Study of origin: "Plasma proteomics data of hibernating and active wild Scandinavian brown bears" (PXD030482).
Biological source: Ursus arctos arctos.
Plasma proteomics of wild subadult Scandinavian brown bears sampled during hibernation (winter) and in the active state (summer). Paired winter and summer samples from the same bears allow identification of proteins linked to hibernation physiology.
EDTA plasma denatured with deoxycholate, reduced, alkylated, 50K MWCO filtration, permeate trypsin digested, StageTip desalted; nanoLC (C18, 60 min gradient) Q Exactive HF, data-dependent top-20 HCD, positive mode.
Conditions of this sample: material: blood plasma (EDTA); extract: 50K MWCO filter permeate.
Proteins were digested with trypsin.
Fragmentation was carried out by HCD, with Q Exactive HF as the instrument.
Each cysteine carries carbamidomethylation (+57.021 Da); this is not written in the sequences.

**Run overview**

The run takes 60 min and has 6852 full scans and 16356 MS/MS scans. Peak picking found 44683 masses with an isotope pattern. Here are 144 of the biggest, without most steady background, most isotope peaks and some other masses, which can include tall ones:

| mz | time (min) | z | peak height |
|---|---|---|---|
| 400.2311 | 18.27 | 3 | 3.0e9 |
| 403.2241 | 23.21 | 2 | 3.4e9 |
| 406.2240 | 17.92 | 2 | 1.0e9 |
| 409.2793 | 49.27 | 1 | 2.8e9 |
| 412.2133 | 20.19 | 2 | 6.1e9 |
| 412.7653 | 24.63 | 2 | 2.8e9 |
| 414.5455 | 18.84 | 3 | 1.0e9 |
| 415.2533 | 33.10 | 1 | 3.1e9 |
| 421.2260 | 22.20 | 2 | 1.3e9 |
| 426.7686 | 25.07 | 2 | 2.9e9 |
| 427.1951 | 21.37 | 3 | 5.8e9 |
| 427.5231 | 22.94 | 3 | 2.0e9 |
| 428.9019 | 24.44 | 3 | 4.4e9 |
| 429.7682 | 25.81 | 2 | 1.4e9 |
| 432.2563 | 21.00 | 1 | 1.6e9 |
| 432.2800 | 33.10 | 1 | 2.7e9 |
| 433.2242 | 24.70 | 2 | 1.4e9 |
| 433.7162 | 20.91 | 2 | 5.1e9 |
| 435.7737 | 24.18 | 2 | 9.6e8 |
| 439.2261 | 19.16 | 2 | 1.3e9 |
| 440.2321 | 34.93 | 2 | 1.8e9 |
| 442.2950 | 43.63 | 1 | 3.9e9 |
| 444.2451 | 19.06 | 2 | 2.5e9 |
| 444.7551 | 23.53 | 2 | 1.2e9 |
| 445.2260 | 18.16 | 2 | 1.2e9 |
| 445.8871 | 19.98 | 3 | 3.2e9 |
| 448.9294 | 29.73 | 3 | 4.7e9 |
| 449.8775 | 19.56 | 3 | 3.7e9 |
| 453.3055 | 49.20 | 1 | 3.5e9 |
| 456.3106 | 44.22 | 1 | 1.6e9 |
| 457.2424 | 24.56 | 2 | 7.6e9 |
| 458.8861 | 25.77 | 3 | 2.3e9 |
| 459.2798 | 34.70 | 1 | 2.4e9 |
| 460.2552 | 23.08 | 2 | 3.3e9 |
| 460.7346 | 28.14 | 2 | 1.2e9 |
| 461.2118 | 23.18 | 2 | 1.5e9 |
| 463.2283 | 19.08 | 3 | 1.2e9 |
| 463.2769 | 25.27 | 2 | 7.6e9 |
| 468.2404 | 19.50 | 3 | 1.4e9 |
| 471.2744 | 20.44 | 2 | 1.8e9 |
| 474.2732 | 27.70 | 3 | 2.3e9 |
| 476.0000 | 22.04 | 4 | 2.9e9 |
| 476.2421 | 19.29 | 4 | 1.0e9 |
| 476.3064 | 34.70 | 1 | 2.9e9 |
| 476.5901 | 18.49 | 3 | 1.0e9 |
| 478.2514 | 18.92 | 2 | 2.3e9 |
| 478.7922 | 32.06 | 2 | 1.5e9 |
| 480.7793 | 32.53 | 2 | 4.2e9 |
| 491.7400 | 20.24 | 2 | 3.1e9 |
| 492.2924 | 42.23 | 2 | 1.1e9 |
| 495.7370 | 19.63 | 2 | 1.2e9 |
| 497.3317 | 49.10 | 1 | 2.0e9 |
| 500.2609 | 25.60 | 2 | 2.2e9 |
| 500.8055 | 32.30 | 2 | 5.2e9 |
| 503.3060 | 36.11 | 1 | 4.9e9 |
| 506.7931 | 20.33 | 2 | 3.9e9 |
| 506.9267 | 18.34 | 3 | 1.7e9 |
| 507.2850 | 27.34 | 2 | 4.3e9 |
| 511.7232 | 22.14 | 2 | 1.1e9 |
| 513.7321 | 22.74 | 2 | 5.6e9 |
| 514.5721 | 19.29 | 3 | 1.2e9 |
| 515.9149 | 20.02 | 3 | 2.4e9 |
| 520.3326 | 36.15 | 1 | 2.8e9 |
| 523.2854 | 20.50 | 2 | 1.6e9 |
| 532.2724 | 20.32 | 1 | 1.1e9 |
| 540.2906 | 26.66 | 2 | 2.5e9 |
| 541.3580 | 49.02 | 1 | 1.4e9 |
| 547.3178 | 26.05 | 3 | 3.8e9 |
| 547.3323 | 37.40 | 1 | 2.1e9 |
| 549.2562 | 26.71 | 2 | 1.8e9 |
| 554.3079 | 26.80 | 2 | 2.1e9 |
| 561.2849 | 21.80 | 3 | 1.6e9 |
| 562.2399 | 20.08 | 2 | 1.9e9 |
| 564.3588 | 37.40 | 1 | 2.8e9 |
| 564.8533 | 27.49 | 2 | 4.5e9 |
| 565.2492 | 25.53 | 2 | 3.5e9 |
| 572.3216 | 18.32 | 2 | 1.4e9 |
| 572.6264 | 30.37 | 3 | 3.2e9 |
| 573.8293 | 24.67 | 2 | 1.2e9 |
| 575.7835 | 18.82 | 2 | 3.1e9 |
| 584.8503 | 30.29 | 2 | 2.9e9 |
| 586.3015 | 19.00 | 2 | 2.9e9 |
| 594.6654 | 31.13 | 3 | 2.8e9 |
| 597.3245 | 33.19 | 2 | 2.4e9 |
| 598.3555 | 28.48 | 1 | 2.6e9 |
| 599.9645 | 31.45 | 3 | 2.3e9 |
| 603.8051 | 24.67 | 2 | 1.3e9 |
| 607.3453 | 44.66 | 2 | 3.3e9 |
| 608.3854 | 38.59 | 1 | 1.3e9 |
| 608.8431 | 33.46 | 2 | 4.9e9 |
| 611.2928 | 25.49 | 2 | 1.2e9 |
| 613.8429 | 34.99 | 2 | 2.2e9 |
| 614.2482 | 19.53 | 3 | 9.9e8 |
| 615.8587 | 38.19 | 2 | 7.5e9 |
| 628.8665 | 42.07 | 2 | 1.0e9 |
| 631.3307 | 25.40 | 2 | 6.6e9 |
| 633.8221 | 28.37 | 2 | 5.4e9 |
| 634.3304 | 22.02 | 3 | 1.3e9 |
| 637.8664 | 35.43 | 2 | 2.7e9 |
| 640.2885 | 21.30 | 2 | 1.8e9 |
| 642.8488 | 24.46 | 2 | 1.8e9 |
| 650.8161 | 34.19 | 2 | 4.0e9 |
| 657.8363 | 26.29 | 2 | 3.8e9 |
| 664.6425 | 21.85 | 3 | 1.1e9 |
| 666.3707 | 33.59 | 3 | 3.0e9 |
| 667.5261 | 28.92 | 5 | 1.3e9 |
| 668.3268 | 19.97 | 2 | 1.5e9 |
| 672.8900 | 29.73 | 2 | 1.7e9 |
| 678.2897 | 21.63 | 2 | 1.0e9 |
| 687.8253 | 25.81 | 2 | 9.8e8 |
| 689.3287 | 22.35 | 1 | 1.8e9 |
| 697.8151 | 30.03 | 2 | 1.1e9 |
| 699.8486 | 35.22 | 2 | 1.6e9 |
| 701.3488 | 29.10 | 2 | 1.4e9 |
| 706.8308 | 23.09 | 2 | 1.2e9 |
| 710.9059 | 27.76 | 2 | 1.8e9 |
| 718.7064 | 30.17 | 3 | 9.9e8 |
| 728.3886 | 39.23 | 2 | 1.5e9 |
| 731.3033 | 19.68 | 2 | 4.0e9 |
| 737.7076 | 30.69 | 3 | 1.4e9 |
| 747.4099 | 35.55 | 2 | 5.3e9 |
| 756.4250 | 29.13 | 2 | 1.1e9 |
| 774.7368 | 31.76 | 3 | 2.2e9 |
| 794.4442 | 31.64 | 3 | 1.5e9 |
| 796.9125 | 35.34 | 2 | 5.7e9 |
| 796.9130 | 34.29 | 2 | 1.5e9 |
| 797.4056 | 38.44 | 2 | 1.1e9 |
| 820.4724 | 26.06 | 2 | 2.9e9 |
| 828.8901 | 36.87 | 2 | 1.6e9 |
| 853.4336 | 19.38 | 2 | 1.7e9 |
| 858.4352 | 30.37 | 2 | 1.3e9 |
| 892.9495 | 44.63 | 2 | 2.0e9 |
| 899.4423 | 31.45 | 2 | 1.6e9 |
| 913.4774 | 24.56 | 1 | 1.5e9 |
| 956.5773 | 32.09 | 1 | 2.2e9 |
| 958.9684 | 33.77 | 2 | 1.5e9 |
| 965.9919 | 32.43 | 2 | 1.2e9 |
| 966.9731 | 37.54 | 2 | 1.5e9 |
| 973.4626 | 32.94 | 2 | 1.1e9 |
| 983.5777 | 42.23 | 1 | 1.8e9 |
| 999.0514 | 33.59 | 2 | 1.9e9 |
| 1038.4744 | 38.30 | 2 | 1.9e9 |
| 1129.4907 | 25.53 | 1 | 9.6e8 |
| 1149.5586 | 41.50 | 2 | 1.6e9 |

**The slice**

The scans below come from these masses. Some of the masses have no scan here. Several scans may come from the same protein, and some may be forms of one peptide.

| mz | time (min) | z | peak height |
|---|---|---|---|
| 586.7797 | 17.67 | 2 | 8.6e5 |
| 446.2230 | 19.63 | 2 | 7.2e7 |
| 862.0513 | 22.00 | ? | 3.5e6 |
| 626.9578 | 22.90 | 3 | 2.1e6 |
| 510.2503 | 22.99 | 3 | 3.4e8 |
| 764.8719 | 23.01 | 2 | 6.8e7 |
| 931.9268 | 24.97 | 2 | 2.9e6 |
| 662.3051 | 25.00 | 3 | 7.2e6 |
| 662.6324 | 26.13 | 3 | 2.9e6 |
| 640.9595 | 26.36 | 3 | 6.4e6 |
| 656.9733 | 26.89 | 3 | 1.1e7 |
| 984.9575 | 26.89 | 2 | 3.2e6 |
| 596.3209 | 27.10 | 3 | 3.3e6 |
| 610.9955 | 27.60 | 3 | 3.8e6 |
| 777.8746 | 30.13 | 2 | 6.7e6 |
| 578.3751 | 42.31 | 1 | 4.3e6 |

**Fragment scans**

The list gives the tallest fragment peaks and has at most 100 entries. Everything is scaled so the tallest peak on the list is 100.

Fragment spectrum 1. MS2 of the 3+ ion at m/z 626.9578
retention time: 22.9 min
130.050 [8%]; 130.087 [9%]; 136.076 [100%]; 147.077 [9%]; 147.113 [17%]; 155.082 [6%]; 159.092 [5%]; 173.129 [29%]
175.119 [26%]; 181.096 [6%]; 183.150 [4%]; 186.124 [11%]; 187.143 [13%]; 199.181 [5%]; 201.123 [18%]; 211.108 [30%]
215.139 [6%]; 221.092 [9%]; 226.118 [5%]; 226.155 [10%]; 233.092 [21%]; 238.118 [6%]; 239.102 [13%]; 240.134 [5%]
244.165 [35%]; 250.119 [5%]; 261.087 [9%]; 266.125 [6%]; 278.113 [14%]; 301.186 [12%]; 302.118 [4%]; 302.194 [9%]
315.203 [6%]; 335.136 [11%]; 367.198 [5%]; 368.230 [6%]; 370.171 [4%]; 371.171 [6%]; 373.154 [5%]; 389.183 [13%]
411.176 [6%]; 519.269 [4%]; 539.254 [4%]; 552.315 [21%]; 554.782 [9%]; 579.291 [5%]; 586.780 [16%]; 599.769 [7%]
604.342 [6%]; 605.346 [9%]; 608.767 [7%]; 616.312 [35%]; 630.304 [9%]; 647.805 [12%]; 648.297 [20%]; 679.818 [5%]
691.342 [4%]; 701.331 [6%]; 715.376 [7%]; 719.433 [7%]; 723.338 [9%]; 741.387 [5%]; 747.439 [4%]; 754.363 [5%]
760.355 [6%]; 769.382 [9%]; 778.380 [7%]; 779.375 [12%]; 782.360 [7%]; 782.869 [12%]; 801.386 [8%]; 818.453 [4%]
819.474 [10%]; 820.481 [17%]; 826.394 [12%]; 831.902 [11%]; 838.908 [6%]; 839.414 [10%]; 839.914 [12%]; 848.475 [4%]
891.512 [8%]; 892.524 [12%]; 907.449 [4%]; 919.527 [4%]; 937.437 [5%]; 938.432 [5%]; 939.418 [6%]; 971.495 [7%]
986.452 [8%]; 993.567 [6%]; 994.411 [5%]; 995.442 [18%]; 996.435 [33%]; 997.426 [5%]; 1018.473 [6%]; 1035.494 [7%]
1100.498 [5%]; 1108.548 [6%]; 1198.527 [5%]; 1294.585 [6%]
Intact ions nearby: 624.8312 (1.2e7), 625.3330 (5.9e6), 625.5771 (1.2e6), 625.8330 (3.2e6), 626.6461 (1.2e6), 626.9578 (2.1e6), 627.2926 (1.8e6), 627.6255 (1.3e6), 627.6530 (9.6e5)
Peak identities: 147.113 is y1, 244.165 is y2, 315.203 is y3, 616.312 is y6, 779.375 is y7, 1035.494 is y9, 586.780 is y10++, 679.818 is y11++, 723.338 is y12++, 801.386 is y14++, 278.113 is b2, 335.136 is b3, 1100.498 is b9, 130.087 is y1-NH3, 226.155 is y2-H2O, 552.315 is y6-CH4SO, 715.376 is y7-CH4SO, 971.495 is y9-CH4SO, 1018.473 is y9-NH3, 1108.548 is y10-CH4SO, 554.782 is y10-CH4SO++, 691.342 is y12-CH4SO++, 769.382 is y14-CH4SO++, 261.087 is b2-NH3, 250.119 is a2, 302.118 is PGM[Oxidation] internal, 373.154 is PGM[Oxidation]A internal, 389.183 is QYP internal, 411.176 is SWH internal, 136.076 is immonium Y, 159.092 is immonium W
Candidate: YNGVSWHQQYPGM[Oxidation]APK 0.98

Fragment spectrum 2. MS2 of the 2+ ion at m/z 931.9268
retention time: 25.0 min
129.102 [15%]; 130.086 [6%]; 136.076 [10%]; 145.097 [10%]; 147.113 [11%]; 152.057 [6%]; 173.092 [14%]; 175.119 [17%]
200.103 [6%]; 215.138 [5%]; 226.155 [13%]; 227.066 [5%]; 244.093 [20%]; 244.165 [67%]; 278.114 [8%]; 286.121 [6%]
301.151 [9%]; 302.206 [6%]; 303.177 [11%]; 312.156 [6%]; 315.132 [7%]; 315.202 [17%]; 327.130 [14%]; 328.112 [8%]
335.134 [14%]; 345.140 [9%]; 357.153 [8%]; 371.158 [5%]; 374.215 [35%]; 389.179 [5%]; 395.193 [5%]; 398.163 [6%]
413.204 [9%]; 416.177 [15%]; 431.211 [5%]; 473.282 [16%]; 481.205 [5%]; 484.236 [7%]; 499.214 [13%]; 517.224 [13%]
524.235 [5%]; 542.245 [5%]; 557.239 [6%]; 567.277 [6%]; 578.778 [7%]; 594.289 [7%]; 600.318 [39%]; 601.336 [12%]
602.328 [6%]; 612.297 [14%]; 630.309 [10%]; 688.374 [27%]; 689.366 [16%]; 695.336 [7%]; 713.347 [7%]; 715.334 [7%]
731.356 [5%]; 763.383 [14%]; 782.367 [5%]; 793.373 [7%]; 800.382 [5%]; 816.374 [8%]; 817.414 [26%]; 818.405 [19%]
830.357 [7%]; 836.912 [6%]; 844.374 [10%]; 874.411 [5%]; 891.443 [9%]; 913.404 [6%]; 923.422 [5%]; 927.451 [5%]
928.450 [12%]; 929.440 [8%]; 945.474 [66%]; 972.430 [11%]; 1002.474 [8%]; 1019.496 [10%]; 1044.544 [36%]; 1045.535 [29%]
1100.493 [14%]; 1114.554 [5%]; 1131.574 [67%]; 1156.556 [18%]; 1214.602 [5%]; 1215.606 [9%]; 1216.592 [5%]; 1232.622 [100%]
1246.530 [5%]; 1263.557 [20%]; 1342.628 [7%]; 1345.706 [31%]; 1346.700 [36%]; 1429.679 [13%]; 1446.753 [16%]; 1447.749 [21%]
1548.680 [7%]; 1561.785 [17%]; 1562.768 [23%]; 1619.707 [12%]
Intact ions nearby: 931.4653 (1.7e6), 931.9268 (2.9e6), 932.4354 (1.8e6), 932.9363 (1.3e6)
Compared with scan 1, the neutral mass is about 16.01 Da lighter. Recurring here: scan 1's b2, b3, b9, y1, y2 and y3. Shifted by that mass, divided by the ion's charge: scan 1's y9 to 1019.496, y10++ to 578.778, y12++ to 715.334, y14++ to 793.373.
Peak identities: 147.113 is y1, 244.165 is y2, 315.202 is y3, 600.318 is y6, 763.383 is y7, 891.443 is y8, 1019.496 is y9, 1156.556 is y10, 578.778 is y10++, 1342.628 is y11, 1429.679 is y12, 715.334 is y12++, 793.373 is y14++, 278.114 is b2, 335.134 is b3, 844.374 is b7, 972.430 is b8, 1100.493 is b9, 1263.557 is b10, 1548.680 is b13, 1619.707 is b14, 129.102 is y1-H2O, 130.086 is y1-NH3, 226.155 is y2-H2O, 874.411 is y8-NH3, 1002.474 is y9-NH3, 1246.530 is b10-NH3, 816.374 is a7, 923.422 is p-NH3++, 286.121 is PGM internal, 389.179 is QYP internal, 136.076 is immonium Y
Candidate: YNGVSWHQQYPGMAPK 0.90

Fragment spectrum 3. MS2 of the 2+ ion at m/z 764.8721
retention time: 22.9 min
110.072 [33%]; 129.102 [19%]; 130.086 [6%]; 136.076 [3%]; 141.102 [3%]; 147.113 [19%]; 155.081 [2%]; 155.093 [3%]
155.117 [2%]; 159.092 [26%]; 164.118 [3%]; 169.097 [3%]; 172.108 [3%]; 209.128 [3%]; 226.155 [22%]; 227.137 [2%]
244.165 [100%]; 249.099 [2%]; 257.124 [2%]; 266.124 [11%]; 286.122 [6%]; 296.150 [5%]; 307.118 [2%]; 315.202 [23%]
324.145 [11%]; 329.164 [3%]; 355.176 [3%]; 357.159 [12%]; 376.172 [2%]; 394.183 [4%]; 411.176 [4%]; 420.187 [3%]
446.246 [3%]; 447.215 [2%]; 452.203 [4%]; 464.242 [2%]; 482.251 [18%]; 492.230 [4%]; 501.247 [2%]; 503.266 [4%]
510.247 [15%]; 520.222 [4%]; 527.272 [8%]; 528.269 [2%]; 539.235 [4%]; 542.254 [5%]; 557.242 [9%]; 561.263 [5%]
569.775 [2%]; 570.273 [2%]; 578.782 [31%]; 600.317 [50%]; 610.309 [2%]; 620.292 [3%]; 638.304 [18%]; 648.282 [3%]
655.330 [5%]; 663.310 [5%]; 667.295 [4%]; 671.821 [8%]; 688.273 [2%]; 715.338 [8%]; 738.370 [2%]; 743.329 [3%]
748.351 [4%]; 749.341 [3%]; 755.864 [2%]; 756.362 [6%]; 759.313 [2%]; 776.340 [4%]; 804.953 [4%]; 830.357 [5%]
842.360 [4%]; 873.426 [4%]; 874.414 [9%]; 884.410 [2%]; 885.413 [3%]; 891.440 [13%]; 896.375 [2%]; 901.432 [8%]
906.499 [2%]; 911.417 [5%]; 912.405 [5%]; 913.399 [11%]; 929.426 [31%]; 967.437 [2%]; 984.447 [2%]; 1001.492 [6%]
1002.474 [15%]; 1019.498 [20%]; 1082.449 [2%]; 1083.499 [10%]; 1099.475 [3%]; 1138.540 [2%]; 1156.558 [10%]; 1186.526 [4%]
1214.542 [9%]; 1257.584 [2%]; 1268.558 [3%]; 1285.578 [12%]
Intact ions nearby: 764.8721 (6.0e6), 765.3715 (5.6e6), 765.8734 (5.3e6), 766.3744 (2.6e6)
Compared with scan 2, this peptide measures about 334.11 Da lighter. Shared peaks include scan 2's y2, y3, y6, y8, y9, y10, y10++ and y12++. Moved by the same mass: that scan's b8 to 638.304 (b5 here), b10 to 929.426 (b7 here), b14 to 1285.578 (b11 here).
Peak identities: 147.113 is y1, 244.165 is y2, 315.202 is y3, 446.246 is y4, 503.266 is y5, 600.317 is y6, 891.440 is y8, 1019.498 is y9, 1156.558 is y10, 578.782 is y10++, 671.821 is y11++, 715.338 is y12++, 510.247 is b4, 638.304 is b5, 929.426 is b7, 1083.499 is b9, 542.254 is b9++, 1214.542 is b10, 1285.578 is b11, 129.102 is y1-H2O, 130.086 is y1-NH3, 226.155 is y2-H2O, 227.137 is y2-NH3, 874.414 is y8-NH3, 1002.474 is y9-NH3, 570.273 is y10-NH3++, 663.310 is y11-NH3++, 169.097 is b2-H2O, 355.176 is b3-H2O, 492.230 is b4-H2O, 620.292 is b5-H2O, 748.351 is b6-H2O, 749.341 is b6-NH3, 911.417 is b7-H2O, 912.405 is b7-NH3, 1268.558 is b11-NH3, 482.251 is a4, 610.309 is a5, 901.432 is a7, 1257.584 is a11, 755.864 is p-H2O++, 756.362 is p-NH3++, 155.081 is PG internal, 257.124 is QQ internal, 266.124 is HQ internal, 286.122 is PGM internal, 296.150 is WH-CO internal, 324.145 is WH internal, 357.159 is PGMA internal, 394.183 is HQQ internal, 411.176 is SWH internal, 420.187 is QQY internal, 452.203 is WHQ internal, 539.235 is SWHQ internal, 110.072 is immonium H, 136.076 is immonium Y, 159.092 is immonium W
Candidate: VSWHQQYPGMAPK 0.99

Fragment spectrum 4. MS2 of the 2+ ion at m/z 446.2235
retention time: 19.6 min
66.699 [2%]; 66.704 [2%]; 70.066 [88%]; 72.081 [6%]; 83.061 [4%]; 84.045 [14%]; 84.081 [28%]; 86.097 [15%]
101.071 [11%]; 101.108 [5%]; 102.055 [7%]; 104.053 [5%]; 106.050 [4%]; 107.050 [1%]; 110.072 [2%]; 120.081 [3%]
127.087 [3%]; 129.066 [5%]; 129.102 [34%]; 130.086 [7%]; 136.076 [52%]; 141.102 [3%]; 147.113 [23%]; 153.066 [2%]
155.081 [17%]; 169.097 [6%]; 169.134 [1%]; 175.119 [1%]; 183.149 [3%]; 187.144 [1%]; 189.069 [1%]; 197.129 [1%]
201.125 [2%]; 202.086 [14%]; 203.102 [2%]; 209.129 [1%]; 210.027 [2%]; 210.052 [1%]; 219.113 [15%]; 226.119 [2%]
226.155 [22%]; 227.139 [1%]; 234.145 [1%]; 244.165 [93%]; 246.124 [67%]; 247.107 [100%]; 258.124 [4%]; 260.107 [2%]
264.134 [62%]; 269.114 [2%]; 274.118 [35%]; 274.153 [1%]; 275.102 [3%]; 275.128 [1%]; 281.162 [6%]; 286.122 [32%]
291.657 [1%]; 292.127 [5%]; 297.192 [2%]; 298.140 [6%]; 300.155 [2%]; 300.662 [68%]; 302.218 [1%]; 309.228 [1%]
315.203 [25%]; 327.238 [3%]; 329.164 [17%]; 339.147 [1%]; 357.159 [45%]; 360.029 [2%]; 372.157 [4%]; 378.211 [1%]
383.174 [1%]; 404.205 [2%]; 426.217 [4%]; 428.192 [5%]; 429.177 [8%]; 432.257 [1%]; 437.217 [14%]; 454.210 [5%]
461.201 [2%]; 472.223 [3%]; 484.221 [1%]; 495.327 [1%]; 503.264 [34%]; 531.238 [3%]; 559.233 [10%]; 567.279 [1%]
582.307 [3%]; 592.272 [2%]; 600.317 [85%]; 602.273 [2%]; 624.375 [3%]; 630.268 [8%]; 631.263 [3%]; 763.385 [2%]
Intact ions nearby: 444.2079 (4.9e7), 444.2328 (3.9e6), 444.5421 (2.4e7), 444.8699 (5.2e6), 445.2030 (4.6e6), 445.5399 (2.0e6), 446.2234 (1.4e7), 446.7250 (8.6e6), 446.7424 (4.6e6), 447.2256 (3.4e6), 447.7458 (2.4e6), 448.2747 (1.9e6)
Compared with scan 3, this peptide measures about 637.30 Da lighter. The peaks in common include that scan's y1, y2, y3, y5 and y6. Shifted by that mass: that scan's b7 to 292.127 (b2 here).
Peak identities: 147.113 is y1, 244.165 is y2, 315.203 is y3, 503.264 is y5, 600.317 is y6, 300.662 is y6++, 763.385 is y7, 292.127 is b2, 129.102 is y1-H2O, 130.086 is y1-NH3, 226.155 is y2-H2O, 227.139 is y2-NH3, 297.192 is y3-H2O, 274.118 is b2-H2O, 275.102 is b2-NH3, 372.157 is b3-NH3, 428.192 is b4-H2O, 429.177 is b4-NH3, 559.233 is b5-H2O, 630.268 is b6-H2O, 101.071 is a1, 264.134 is a2, 437.217 is p-H2O++, 127.087 is PG-CO internal, 141.102 is AP-CO internal, 155.081 is PG internal, 169.097 is AP internal, 189.069 is GM internal, 260.107 is GMA internal, 286.122 is PGM internal, 357.159 is PGMA internal, 454.210 is PGMAP internal, 70.066 is immonium P, 84.045 is immonium Q-NH3, 84.081 is immonium K-NH3, 101.108 is immonium K, 104.053 is immonium M, 136.076 is immonium Y
Candidate: QYPGMAPK 0.99

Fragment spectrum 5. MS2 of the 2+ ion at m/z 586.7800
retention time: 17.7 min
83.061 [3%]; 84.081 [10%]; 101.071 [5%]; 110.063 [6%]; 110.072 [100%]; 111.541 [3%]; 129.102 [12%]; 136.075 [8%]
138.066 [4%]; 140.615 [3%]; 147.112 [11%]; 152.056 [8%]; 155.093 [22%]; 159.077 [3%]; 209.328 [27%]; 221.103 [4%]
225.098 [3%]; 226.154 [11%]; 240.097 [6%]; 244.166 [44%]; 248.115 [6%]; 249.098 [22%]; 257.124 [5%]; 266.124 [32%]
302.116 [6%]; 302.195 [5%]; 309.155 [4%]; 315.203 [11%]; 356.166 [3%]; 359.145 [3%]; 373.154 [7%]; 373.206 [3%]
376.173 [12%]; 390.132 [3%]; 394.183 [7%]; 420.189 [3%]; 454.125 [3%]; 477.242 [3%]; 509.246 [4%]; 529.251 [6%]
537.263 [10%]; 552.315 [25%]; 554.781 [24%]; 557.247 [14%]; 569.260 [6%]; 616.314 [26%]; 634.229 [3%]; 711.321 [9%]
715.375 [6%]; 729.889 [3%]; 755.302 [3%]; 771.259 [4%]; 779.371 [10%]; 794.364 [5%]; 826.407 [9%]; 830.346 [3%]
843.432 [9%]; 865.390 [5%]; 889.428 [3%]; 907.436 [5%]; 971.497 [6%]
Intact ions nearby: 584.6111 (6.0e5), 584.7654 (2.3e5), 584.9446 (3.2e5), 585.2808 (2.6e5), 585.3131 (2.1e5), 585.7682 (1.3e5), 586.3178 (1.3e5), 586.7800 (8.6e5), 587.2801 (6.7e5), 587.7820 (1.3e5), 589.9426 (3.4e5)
Compared with scan 1, this peptide measures about 706.31 Da lighter. The peaks in common include that scan's y1, y2, y3, y6 and y7. Moved by the same mass: scan 1's b9 to 394.183 (b3 here).
Peak identities: 147.112 is y1, 244.166 is y2, 315.203 is y3, 616.314 is y6, 779.371 is y7, 907.436 is y8, 266.124 is b2, 394.183 is b3, 557.247 is b4, 711.321 is b6, 356.166 is b6++, 129.102 is y1-H2O, 226.154 is y2-H2O, 552.315 is y6-CH4SO, 715.375 is y7-CH4SO, 843.432 is y8-CH4SO, 971.497 is y9-CH4SO, 248.115 is b2-H2O, 249.098 is b2-NH3, 376.173 is b3-H2O, 794.364 is b7-CH4SO, 865.390 is b8-CH4SO, 529.251 is a4, 554.781 is p-CH4SO++, 257.124 is QQ internal, 302.116 is PGM[Oxidation] internal, 373.154 is PGM[Oxidation]A internal, 420.189 is QQY internal, 84.081 is immonium K-NH3, 101.071 is immonium Q, 110.072 is immonium H, 136.075 is immonium Y
Candidate: HQQYPGM[Oxidation]APK 0.85; else HQQYP[Oxidation]GMAPK 0.15
Positional isomers that this scan does not fully resolve.

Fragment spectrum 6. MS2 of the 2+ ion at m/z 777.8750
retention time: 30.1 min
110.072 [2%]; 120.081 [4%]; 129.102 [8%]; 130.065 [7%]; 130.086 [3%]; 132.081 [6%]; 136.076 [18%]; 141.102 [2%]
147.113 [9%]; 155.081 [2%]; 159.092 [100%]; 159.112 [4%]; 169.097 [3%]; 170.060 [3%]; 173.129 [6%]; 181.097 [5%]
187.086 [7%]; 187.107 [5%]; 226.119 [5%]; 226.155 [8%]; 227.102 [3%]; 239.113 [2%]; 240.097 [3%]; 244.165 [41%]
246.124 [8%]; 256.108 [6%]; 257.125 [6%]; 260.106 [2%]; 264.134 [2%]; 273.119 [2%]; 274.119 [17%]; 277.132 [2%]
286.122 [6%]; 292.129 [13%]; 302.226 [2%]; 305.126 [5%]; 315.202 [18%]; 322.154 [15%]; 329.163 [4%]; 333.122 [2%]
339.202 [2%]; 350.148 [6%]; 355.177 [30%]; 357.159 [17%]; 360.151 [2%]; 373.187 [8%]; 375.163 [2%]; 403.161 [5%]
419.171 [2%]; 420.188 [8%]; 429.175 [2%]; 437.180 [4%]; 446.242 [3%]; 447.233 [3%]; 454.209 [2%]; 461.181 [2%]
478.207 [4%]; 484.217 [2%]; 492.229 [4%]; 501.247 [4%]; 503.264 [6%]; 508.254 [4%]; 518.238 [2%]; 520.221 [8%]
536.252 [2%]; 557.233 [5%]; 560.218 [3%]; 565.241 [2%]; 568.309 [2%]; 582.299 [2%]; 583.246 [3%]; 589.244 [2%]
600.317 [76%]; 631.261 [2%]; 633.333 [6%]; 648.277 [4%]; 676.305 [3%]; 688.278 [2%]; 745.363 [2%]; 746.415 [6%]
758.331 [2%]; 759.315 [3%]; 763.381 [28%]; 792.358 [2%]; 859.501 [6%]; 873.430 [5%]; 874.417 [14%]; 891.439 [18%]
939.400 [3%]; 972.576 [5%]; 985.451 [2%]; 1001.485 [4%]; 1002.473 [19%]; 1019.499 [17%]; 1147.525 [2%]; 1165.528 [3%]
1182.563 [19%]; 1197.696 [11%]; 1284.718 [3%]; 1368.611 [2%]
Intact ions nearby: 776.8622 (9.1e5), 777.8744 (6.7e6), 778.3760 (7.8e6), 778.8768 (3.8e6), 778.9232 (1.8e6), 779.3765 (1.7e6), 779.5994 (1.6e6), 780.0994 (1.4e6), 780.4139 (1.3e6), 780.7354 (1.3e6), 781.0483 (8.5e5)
Against scan 4, this peptide measures about 663.30 Da heavier. Shared peaks include that scan's y1, y2, y3, y5, y6 and y7.
Peak identities: 147.113 is y1, 244.165 is y2, 315.202 is y3, 446.242 is y4, 503.264 is y5, 600.317 is y6, 763.381 is y7, 891.439 is y8, 1019.499 is y9, 1182.563 is y10, 187.107 is b2, 373.187 is b3, 536.252 is b4, 129.102 is y1-H2O, 130.086 is y1-NH3, 226.155 is y2-H2O, 874.417 is y8-NH3, 1002.473 is y9-NH3, 1165.528 is y10-NH3, 676.305 is y11-NH3++, 169.097 is b2-H2O, 355.177 is b3-H2O, 518.238 is b4-H2O, 159.112 is a2, 508.254 is a4, 155.081 is PG internal, 246.124 is SW-CO internal, 256.108 is SW-H2O internal, 257.125 is QQ internal, 260.106 is GMA internal, 264.134 is YQ-CO internal, 274.119 is SW internal, 286.122 is PGM internal, 292.129 is YQ internal, 322.154 is WY-CO internal, 350.148 is WY internal, 357.159 is PGMA internal, 419.171 is SWY-H2O internal, 420.188 is YQQ internal, 437.180 is SWY internal, 454.209 is PGMAP internal, 478.207 is WYQ internal, 565.241 is SWYQ internal, 136.076 is immonium Y, 159.092 is immonium W
Candidate: VSWYQQYPGMAPK 0.99

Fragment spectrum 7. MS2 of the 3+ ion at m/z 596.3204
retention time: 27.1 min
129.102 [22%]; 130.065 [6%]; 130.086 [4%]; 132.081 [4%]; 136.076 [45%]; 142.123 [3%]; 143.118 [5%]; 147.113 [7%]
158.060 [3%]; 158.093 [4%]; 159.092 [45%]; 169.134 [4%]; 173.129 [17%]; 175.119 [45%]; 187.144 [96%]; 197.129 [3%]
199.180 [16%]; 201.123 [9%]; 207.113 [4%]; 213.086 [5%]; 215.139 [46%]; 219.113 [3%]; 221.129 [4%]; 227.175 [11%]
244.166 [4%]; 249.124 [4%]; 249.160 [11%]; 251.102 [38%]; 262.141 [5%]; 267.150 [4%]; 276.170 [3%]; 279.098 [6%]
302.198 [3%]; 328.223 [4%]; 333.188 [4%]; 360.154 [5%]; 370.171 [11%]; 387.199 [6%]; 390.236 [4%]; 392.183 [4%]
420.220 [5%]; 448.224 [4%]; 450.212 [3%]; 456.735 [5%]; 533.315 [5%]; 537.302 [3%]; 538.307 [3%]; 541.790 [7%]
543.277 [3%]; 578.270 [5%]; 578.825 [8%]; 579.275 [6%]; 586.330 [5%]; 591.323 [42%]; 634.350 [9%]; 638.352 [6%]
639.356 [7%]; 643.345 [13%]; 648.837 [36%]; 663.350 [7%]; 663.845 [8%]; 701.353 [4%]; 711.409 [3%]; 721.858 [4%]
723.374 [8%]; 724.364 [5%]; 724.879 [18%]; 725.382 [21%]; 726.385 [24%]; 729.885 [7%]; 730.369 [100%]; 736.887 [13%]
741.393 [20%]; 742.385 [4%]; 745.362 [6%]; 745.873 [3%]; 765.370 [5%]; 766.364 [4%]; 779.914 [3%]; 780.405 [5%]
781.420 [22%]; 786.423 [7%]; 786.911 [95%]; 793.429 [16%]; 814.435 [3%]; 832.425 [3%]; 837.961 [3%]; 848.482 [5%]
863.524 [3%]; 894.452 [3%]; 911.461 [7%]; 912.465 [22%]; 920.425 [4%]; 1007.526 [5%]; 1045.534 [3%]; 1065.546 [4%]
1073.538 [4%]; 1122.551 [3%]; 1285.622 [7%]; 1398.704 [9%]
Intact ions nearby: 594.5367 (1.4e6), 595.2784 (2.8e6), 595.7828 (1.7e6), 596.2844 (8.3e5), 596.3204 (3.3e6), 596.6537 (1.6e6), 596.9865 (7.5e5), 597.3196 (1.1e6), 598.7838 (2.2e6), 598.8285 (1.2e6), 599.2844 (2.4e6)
Peak identities: 175.119 is y1, 586.330 is y6, 541.790 is y10++, 591.323 is y11++, 648.837 is y12++, 730.369 is y13++, 786.911 is y14++, 215.139 is b2, 328.223 is b3, 729.885 is b13++, 158.093 is y1-NH3, 333.188 is y7-H2O++, 1065.546 is y10-NH3, 721.858 is y13-NH3++, 197.129 is b2-H2O, 187.144 is a2, 199.180 is LI-CO internal, 227.175 is LI internal, 251.102 is YD-CO internal, 279.098 is YD internal, 390.236 is LIY internal, 392.183 is IYD internal, 136.076 is immonium Y
Candidate: TLIYDVNT[Formyl]RPSGIPGR 0.75; else TLIYDVNTRPS[Formyl]GIPGR 0.10
Positional isomers that this scan does not fully resolve.

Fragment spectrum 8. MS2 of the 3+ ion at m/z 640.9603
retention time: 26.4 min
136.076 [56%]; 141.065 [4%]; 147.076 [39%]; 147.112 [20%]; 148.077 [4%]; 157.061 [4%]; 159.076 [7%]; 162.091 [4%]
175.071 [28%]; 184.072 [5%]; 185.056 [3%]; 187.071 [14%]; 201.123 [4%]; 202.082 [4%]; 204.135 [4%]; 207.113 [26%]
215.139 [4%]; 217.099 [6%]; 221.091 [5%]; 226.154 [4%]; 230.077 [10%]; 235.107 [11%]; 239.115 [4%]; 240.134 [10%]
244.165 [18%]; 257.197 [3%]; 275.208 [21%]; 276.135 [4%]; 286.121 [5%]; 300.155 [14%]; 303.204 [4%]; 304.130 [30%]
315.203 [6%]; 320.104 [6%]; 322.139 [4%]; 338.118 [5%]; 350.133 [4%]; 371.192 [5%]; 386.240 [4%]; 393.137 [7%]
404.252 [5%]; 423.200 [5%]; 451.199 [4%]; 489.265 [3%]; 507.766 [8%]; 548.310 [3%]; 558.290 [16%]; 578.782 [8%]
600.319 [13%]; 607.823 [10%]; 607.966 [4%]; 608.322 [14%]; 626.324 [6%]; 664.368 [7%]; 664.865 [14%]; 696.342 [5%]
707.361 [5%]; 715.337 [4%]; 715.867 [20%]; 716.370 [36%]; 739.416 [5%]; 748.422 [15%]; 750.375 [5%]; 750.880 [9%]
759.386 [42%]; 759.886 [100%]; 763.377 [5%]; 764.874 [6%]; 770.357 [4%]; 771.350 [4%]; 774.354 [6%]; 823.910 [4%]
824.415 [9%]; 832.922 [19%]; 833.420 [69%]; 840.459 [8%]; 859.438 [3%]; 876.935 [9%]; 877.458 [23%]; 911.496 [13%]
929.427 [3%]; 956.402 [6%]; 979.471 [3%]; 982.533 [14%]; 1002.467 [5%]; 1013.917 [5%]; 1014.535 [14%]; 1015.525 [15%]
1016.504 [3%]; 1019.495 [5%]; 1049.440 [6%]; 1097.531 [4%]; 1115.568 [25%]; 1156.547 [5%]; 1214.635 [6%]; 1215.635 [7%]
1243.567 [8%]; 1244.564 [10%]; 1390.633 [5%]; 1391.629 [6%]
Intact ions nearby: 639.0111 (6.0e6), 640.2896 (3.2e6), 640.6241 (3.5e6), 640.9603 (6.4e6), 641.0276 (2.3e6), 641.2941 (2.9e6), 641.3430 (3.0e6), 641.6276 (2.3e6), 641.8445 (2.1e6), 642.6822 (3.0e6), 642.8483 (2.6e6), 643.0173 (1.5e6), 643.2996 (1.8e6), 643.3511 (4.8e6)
Against scan 3, the neutral mass is about 392.13 Da heavier. The peaks in common include scan 3's y1, y2, y3, y6, y9, y10, y10++ and y12++.
Peak identities: 147.112 is y1, 244.165 is y2, 315.203 is y3, 600.319 is y6, 763.377 is y7, 1019.495 is y9, 1156.547 is y10, 578.782 is y10++, 715.337 is y12++, 764.874 is y13++, 393.137 is b3, 226.154 is y2-H2O, 1002.467 is y9-NH3, 136.076 is immonium Y
Candidate: YNDVSWHQQYPGMAPK 0.90

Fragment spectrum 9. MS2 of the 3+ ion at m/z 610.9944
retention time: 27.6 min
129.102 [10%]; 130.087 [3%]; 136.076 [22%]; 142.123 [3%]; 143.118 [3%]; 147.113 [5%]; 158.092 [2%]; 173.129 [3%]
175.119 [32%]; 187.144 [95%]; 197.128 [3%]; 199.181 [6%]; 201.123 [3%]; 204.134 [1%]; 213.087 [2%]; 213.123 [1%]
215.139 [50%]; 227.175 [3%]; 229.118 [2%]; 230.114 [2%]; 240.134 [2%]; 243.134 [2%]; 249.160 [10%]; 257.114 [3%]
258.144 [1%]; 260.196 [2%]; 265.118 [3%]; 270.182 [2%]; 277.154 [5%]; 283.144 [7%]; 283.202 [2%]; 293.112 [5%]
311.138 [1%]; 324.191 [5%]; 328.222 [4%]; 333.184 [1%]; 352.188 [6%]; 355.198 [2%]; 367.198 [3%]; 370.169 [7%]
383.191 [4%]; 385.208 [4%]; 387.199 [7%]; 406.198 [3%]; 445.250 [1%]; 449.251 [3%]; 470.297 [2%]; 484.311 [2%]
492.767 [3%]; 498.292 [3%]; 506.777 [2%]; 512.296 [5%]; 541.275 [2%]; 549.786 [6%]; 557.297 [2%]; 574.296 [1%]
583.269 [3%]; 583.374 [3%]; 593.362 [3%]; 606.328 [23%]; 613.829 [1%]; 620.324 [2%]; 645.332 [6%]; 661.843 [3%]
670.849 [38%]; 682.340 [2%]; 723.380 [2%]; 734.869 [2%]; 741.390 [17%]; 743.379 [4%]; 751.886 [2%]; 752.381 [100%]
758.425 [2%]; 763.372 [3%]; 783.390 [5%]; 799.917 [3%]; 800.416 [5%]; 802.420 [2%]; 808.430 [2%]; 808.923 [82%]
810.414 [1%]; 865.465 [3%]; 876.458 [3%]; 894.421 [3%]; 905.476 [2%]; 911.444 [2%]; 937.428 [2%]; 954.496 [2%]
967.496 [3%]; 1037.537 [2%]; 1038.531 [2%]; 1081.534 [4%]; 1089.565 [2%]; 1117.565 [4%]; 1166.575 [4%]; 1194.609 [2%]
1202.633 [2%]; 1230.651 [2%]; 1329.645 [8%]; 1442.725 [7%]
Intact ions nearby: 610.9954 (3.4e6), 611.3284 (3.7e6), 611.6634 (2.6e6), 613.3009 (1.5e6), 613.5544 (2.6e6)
Peak identities: -
Candidate: not identified

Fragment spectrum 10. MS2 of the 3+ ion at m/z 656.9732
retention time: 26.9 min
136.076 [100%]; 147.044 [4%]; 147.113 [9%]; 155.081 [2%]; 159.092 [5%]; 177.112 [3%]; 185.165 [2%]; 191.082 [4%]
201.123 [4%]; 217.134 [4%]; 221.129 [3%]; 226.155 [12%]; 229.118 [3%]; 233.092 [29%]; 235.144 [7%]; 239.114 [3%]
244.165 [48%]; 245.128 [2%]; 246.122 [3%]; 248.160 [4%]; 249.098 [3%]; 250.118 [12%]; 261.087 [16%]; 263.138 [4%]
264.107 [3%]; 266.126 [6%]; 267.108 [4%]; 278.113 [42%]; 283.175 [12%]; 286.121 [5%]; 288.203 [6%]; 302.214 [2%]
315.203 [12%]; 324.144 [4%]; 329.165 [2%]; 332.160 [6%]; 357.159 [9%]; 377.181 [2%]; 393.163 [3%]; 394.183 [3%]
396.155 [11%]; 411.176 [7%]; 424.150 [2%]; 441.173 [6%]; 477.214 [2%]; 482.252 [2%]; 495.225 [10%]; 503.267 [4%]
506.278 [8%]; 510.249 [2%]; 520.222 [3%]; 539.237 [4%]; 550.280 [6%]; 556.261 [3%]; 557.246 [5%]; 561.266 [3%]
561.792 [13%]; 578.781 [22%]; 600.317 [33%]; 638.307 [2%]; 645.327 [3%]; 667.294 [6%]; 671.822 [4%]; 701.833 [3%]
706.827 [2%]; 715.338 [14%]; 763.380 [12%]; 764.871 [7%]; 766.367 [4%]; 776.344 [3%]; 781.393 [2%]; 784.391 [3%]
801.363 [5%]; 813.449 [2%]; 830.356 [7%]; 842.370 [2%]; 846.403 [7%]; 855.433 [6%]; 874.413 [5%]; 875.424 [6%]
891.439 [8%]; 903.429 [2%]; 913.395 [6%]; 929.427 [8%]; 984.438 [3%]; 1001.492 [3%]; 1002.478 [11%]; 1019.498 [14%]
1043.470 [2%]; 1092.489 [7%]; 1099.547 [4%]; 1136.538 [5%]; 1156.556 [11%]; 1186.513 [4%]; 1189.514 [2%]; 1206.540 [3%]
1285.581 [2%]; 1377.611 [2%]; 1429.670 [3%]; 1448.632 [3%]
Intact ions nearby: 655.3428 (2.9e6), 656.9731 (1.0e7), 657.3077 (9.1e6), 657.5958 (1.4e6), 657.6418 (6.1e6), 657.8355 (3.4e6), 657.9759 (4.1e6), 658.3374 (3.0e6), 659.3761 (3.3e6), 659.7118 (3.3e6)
Against scan 3, this peptide measures about 440.17 Da heavier. The peaks in common include scan 3's y5, y6, y8, y9, y10, y10++, y11++ and y12++.
Peak identities: 147.113 is y1, 244.165 is y2, 315.203 is y3, 503.267 is y5, 600.317 is y6, 763.380 is y7, 891.439 is y8, 1019.498 is y9, 510.249 is y9++, 1156.556 is y10, 578.781 is y10++, 671.822 is y11++, 1429.670 is y12, 715.338 is y12++, 764.871 is y13++, 846.403 is y14++, 903.429 is y15++, 278.113 is b2, 441.173 is b3, 1206.540 is b9, 226.155 is y2-H2O, 874.413 is y8-NH3, 1002.478 is y9-NH3, 706.827 is y12-NH3++, 261.087 is b2-NH3, 424.150 is b3-NH3, 1189.514 is b9-NH3, 1448.632 is b11-H2O, 250.118 is a2, 155.081 is PG internal, 235.144 is YV-CO internal, 263.138 is YV internal, 266.126 is HQ internal, 286.121 is PGM internal, 324.144 is WH internal, 357.159 is PGMA internal, 377.181 is NYV internal, 394.183 is HQQ internal, 411.176 is SWH internal, 539.237 is SWHQ internal, 557.246 is HQQY internal, 136.076 is immonium Y, 159.092 is immonium W
Candidate: YNYVSWHQQYPGMAPK 0.99

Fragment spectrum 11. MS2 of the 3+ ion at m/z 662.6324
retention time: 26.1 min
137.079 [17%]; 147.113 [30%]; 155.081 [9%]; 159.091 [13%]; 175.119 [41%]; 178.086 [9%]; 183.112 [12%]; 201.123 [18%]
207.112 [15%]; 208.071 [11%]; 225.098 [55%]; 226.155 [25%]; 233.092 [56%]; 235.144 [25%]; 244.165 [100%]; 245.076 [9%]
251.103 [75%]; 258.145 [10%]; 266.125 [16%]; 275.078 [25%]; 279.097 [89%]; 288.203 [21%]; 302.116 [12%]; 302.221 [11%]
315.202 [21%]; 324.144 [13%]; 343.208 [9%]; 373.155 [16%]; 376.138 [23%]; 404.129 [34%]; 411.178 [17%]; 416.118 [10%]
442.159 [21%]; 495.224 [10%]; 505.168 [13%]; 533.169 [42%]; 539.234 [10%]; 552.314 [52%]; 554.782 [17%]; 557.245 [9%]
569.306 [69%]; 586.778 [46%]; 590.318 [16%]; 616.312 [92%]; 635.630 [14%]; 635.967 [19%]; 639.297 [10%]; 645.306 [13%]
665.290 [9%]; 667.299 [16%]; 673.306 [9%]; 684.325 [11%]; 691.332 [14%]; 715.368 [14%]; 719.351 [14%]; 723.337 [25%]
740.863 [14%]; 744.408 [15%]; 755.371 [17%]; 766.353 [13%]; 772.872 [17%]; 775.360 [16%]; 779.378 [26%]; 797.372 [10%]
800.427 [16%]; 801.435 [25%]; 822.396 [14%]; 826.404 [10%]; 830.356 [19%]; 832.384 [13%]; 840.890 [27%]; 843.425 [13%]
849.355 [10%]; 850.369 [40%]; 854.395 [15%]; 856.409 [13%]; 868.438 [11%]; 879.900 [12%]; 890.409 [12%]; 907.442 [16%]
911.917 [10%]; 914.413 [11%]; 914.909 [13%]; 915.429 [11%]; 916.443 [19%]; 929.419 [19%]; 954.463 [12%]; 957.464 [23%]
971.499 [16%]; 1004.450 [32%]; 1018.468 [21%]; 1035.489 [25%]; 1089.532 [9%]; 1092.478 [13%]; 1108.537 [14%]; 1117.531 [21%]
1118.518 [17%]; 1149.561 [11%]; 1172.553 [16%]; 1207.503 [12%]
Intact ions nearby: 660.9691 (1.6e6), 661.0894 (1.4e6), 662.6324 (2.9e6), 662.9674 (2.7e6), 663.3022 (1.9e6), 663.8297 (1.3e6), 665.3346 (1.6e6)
Relative to scan 10, the neutral mass is about 16.98 Da heavier. Recurring here: that scan's y1, y2 and y3. Shifted by that mass, divided by the ion's charge: that scan's y15++ to 911.917.
Peak identities: 147.113 is y1, 244.165 is y2, 315.202 is y3, 616.312 is y6, 779.378 is y7, 907.442 is y8, 1035.489 is y9, 1172.553 is y10, 586.778 is y10++, 723.337 is y12++, 772.872 is y13++, 854.395 is y14++, 911.917 is y15++, 279.097 is b2, 442.159 is b3, 1207.503 is b9, 226.155 is y2-H2O, 890.409 is y8-NH3, 1018.468 is y9-NH3, 251.103 is a2, 302.116 is P[Oxidation]GM internal, 373.155 is P[Oxidation]GMA internal, 411.178 is SWH internal, 539.234 is SWHQ internal, 557.245 is HQQY internal, 159.091 is immonium W
Candidate: YN[Deamidated]YVSWHQQYP[Oxidation]GMAPK 0.75; else YN[Deamidated]YVSWHQQYPGM[Oxidation]APK 0.25
Positional isomers that this scan does not fully resolve.

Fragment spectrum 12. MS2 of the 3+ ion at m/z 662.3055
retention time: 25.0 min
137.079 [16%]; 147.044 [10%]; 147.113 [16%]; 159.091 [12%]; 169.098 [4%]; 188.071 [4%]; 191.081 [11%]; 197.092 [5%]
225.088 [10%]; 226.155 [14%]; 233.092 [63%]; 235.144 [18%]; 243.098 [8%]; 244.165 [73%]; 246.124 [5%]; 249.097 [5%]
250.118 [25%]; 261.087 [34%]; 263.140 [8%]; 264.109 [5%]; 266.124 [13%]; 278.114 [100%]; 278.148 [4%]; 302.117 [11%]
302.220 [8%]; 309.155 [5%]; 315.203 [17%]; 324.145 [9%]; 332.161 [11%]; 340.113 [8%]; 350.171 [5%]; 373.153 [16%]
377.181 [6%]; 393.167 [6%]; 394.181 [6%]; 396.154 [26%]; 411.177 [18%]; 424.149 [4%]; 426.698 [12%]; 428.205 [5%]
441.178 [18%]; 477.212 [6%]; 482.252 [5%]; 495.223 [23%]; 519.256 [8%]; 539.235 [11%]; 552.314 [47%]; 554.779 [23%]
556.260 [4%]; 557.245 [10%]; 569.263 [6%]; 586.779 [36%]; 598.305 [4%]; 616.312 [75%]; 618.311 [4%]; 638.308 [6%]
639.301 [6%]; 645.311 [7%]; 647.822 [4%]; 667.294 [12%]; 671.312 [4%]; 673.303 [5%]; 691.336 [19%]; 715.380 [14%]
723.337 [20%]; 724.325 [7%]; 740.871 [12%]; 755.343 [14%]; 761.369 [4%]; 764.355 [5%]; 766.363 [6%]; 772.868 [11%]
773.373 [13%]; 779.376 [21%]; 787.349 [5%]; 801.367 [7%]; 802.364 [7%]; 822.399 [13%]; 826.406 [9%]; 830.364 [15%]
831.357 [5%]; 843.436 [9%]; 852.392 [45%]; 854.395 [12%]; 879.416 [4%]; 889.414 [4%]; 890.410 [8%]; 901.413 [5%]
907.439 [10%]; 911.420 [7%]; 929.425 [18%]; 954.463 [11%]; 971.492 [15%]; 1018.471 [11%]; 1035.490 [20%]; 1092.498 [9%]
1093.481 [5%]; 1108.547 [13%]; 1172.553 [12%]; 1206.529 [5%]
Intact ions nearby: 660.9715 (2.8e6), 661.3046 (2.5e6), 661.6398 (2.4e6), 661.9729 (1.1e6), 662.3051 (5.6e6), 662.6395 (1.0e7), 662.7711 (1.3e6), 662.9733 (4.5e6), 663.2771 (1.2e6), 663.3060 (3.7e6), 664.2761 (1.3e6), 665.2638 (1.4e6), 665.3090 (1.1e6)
Compared with scan 10, this peptide measures about 16.00 Da heavier. Recurring here: scan 10's b2, b3, b9, y1, y2 and y3. Shifted by that mass: that scan's y5 to 519.256, y6 to 616.312, y7 to 779.376, y8 to 907.439, y9 to 1035.490.
Peak identities: 147.113 is y1, 244.165 is y2, 315.203 is y3, 519.256 is y5, 616.312 is y6, 779.376 is y7, 907.439 is y8, 1035.490 is y9, 1172.553 is y10, 586.779 is y10++, 723.337 is y12++, 772.868 is y13++, 854.395 is y14++, 911.420 is y15++, 278.114 is b2, 441.178 is b3, 1206.529 is b9, 226.155 is y2-H2O, 552.314 is y6-CH4SO, 715.380 is y7-CH4SO, 843.436 is y8-CH4SO, 890.410 is y8-NH3, 971.492 is y9-CH4SO, 1018.471 is y9-NH3, 1108.547 is y10-CH4SO, 554.779 is y10-CH4SO++, 671.312 is y11-NH3++, 691.336 is y12-CH4SO++, 740.871 is y13-CH4SO++, 764.355 is y13-NH3++, 822.399 is y14-CH4SO++, 261.087 is b2-NH3, 424.149 is b3-NH3, 250.118 is a2, 169.098 is AP internal, 235.144 is YV-CO internal, 263.140 is YV internal, 266.124 is HQ internal, 302.117 is PGM[Oxidation] internal, 324.145 is WH internal, 332.161 is YVS-H2O internal, 350.171 is YVS internal, 373.153 is PGM[Oxidation]A internal, 377.181 is NYV internal, 393.167 is SWH-H2O internal, 394.181 is HQQ internal, 411.177 is SWH internal, 539.235 is SWHQ internal, 557.245 is HQQY internal, 159.091 is immonium W, 773.373 is y13++ iso1
Candidate: YNYVSWHQQYPGM[Oxidation]APK 0.98

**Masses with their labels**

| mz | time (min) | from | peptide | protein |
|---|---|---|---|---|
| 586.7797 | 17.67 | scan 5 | HQQYPGM[Oxidation]APK (site uncertain) | Ig-like domain-containing protein (A0A452U3X5) |
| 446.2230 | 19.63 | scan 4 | QYPGMAPK | Ig-like domain-containing protein (A0A452U3X5) |
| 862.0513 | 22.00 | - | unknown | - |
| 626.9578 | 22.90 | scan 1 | YNGVSWHQQYPGM[Oxidation]APK | a variant or close relative of Ig-like domain-containing protein (A0A452U3X5) |
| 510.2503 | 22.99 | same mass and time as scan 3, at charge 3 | VSWHQQYPGMAPK | Ig-like domain-containing protein (A0A452U3X5) |
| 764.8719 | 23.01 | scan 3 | VSWHQQYPGMAPK | Ig-like domain-containing protein (A0A452U3X5) |
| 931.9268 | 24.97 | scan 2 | YNGVSWHQQYPGMAPK | a variant or close relative of Ig-like domain-containing protein (A0A452U3X5) |
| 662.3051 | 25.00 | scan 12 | YNYVSWHQQYPGM[Oxidation]APK | Ig-like domain-containing protein (A0A452U3X5) |
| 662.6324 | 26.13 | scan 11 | YN[Deamidated]YVSWHQQYP[Oxidation]GMAPK (site uncertain) | Ig-like domain-containing protein (A0A452U3X5) |
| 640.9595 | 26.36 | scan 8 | YNDVSWHQQYPGMAPK | a variant or close relative of Ig-like domain-containing protein (A0A452U3X5) |
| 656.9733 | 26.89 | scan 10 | YNYVSWHQQYPGMAPK | Ig-like domain-containing protein (A0A452U3X5) |
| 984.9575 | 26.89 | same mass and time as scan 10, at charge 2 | YNYVSWHQQYPGMAPK | Ig-like domain-containing protein (A0A452U3X5) |
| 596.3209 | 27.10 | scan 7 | TLIYDVNT[Formyl]RPSGIPGR (site uncertain) | a variant or close relative of Ig-like domain-containing protein (A0A452U3X5) |
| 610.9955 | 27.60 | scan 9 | unknown | - |
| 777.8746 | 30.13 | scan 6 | VSWYQQYPGMAPK | a variant or close relative of Ig-like domain-containing protein (A0A452U3X5) |
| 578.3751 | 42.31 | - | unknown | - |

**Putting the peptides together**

- Scans 1, 2, 3, 4, 5, 6, 7, 8, 10, 11 and 12: 8 peptides of Ig-like domain-containing protein (A0A452U3X5, Ursus maritimus) or of its close relatives.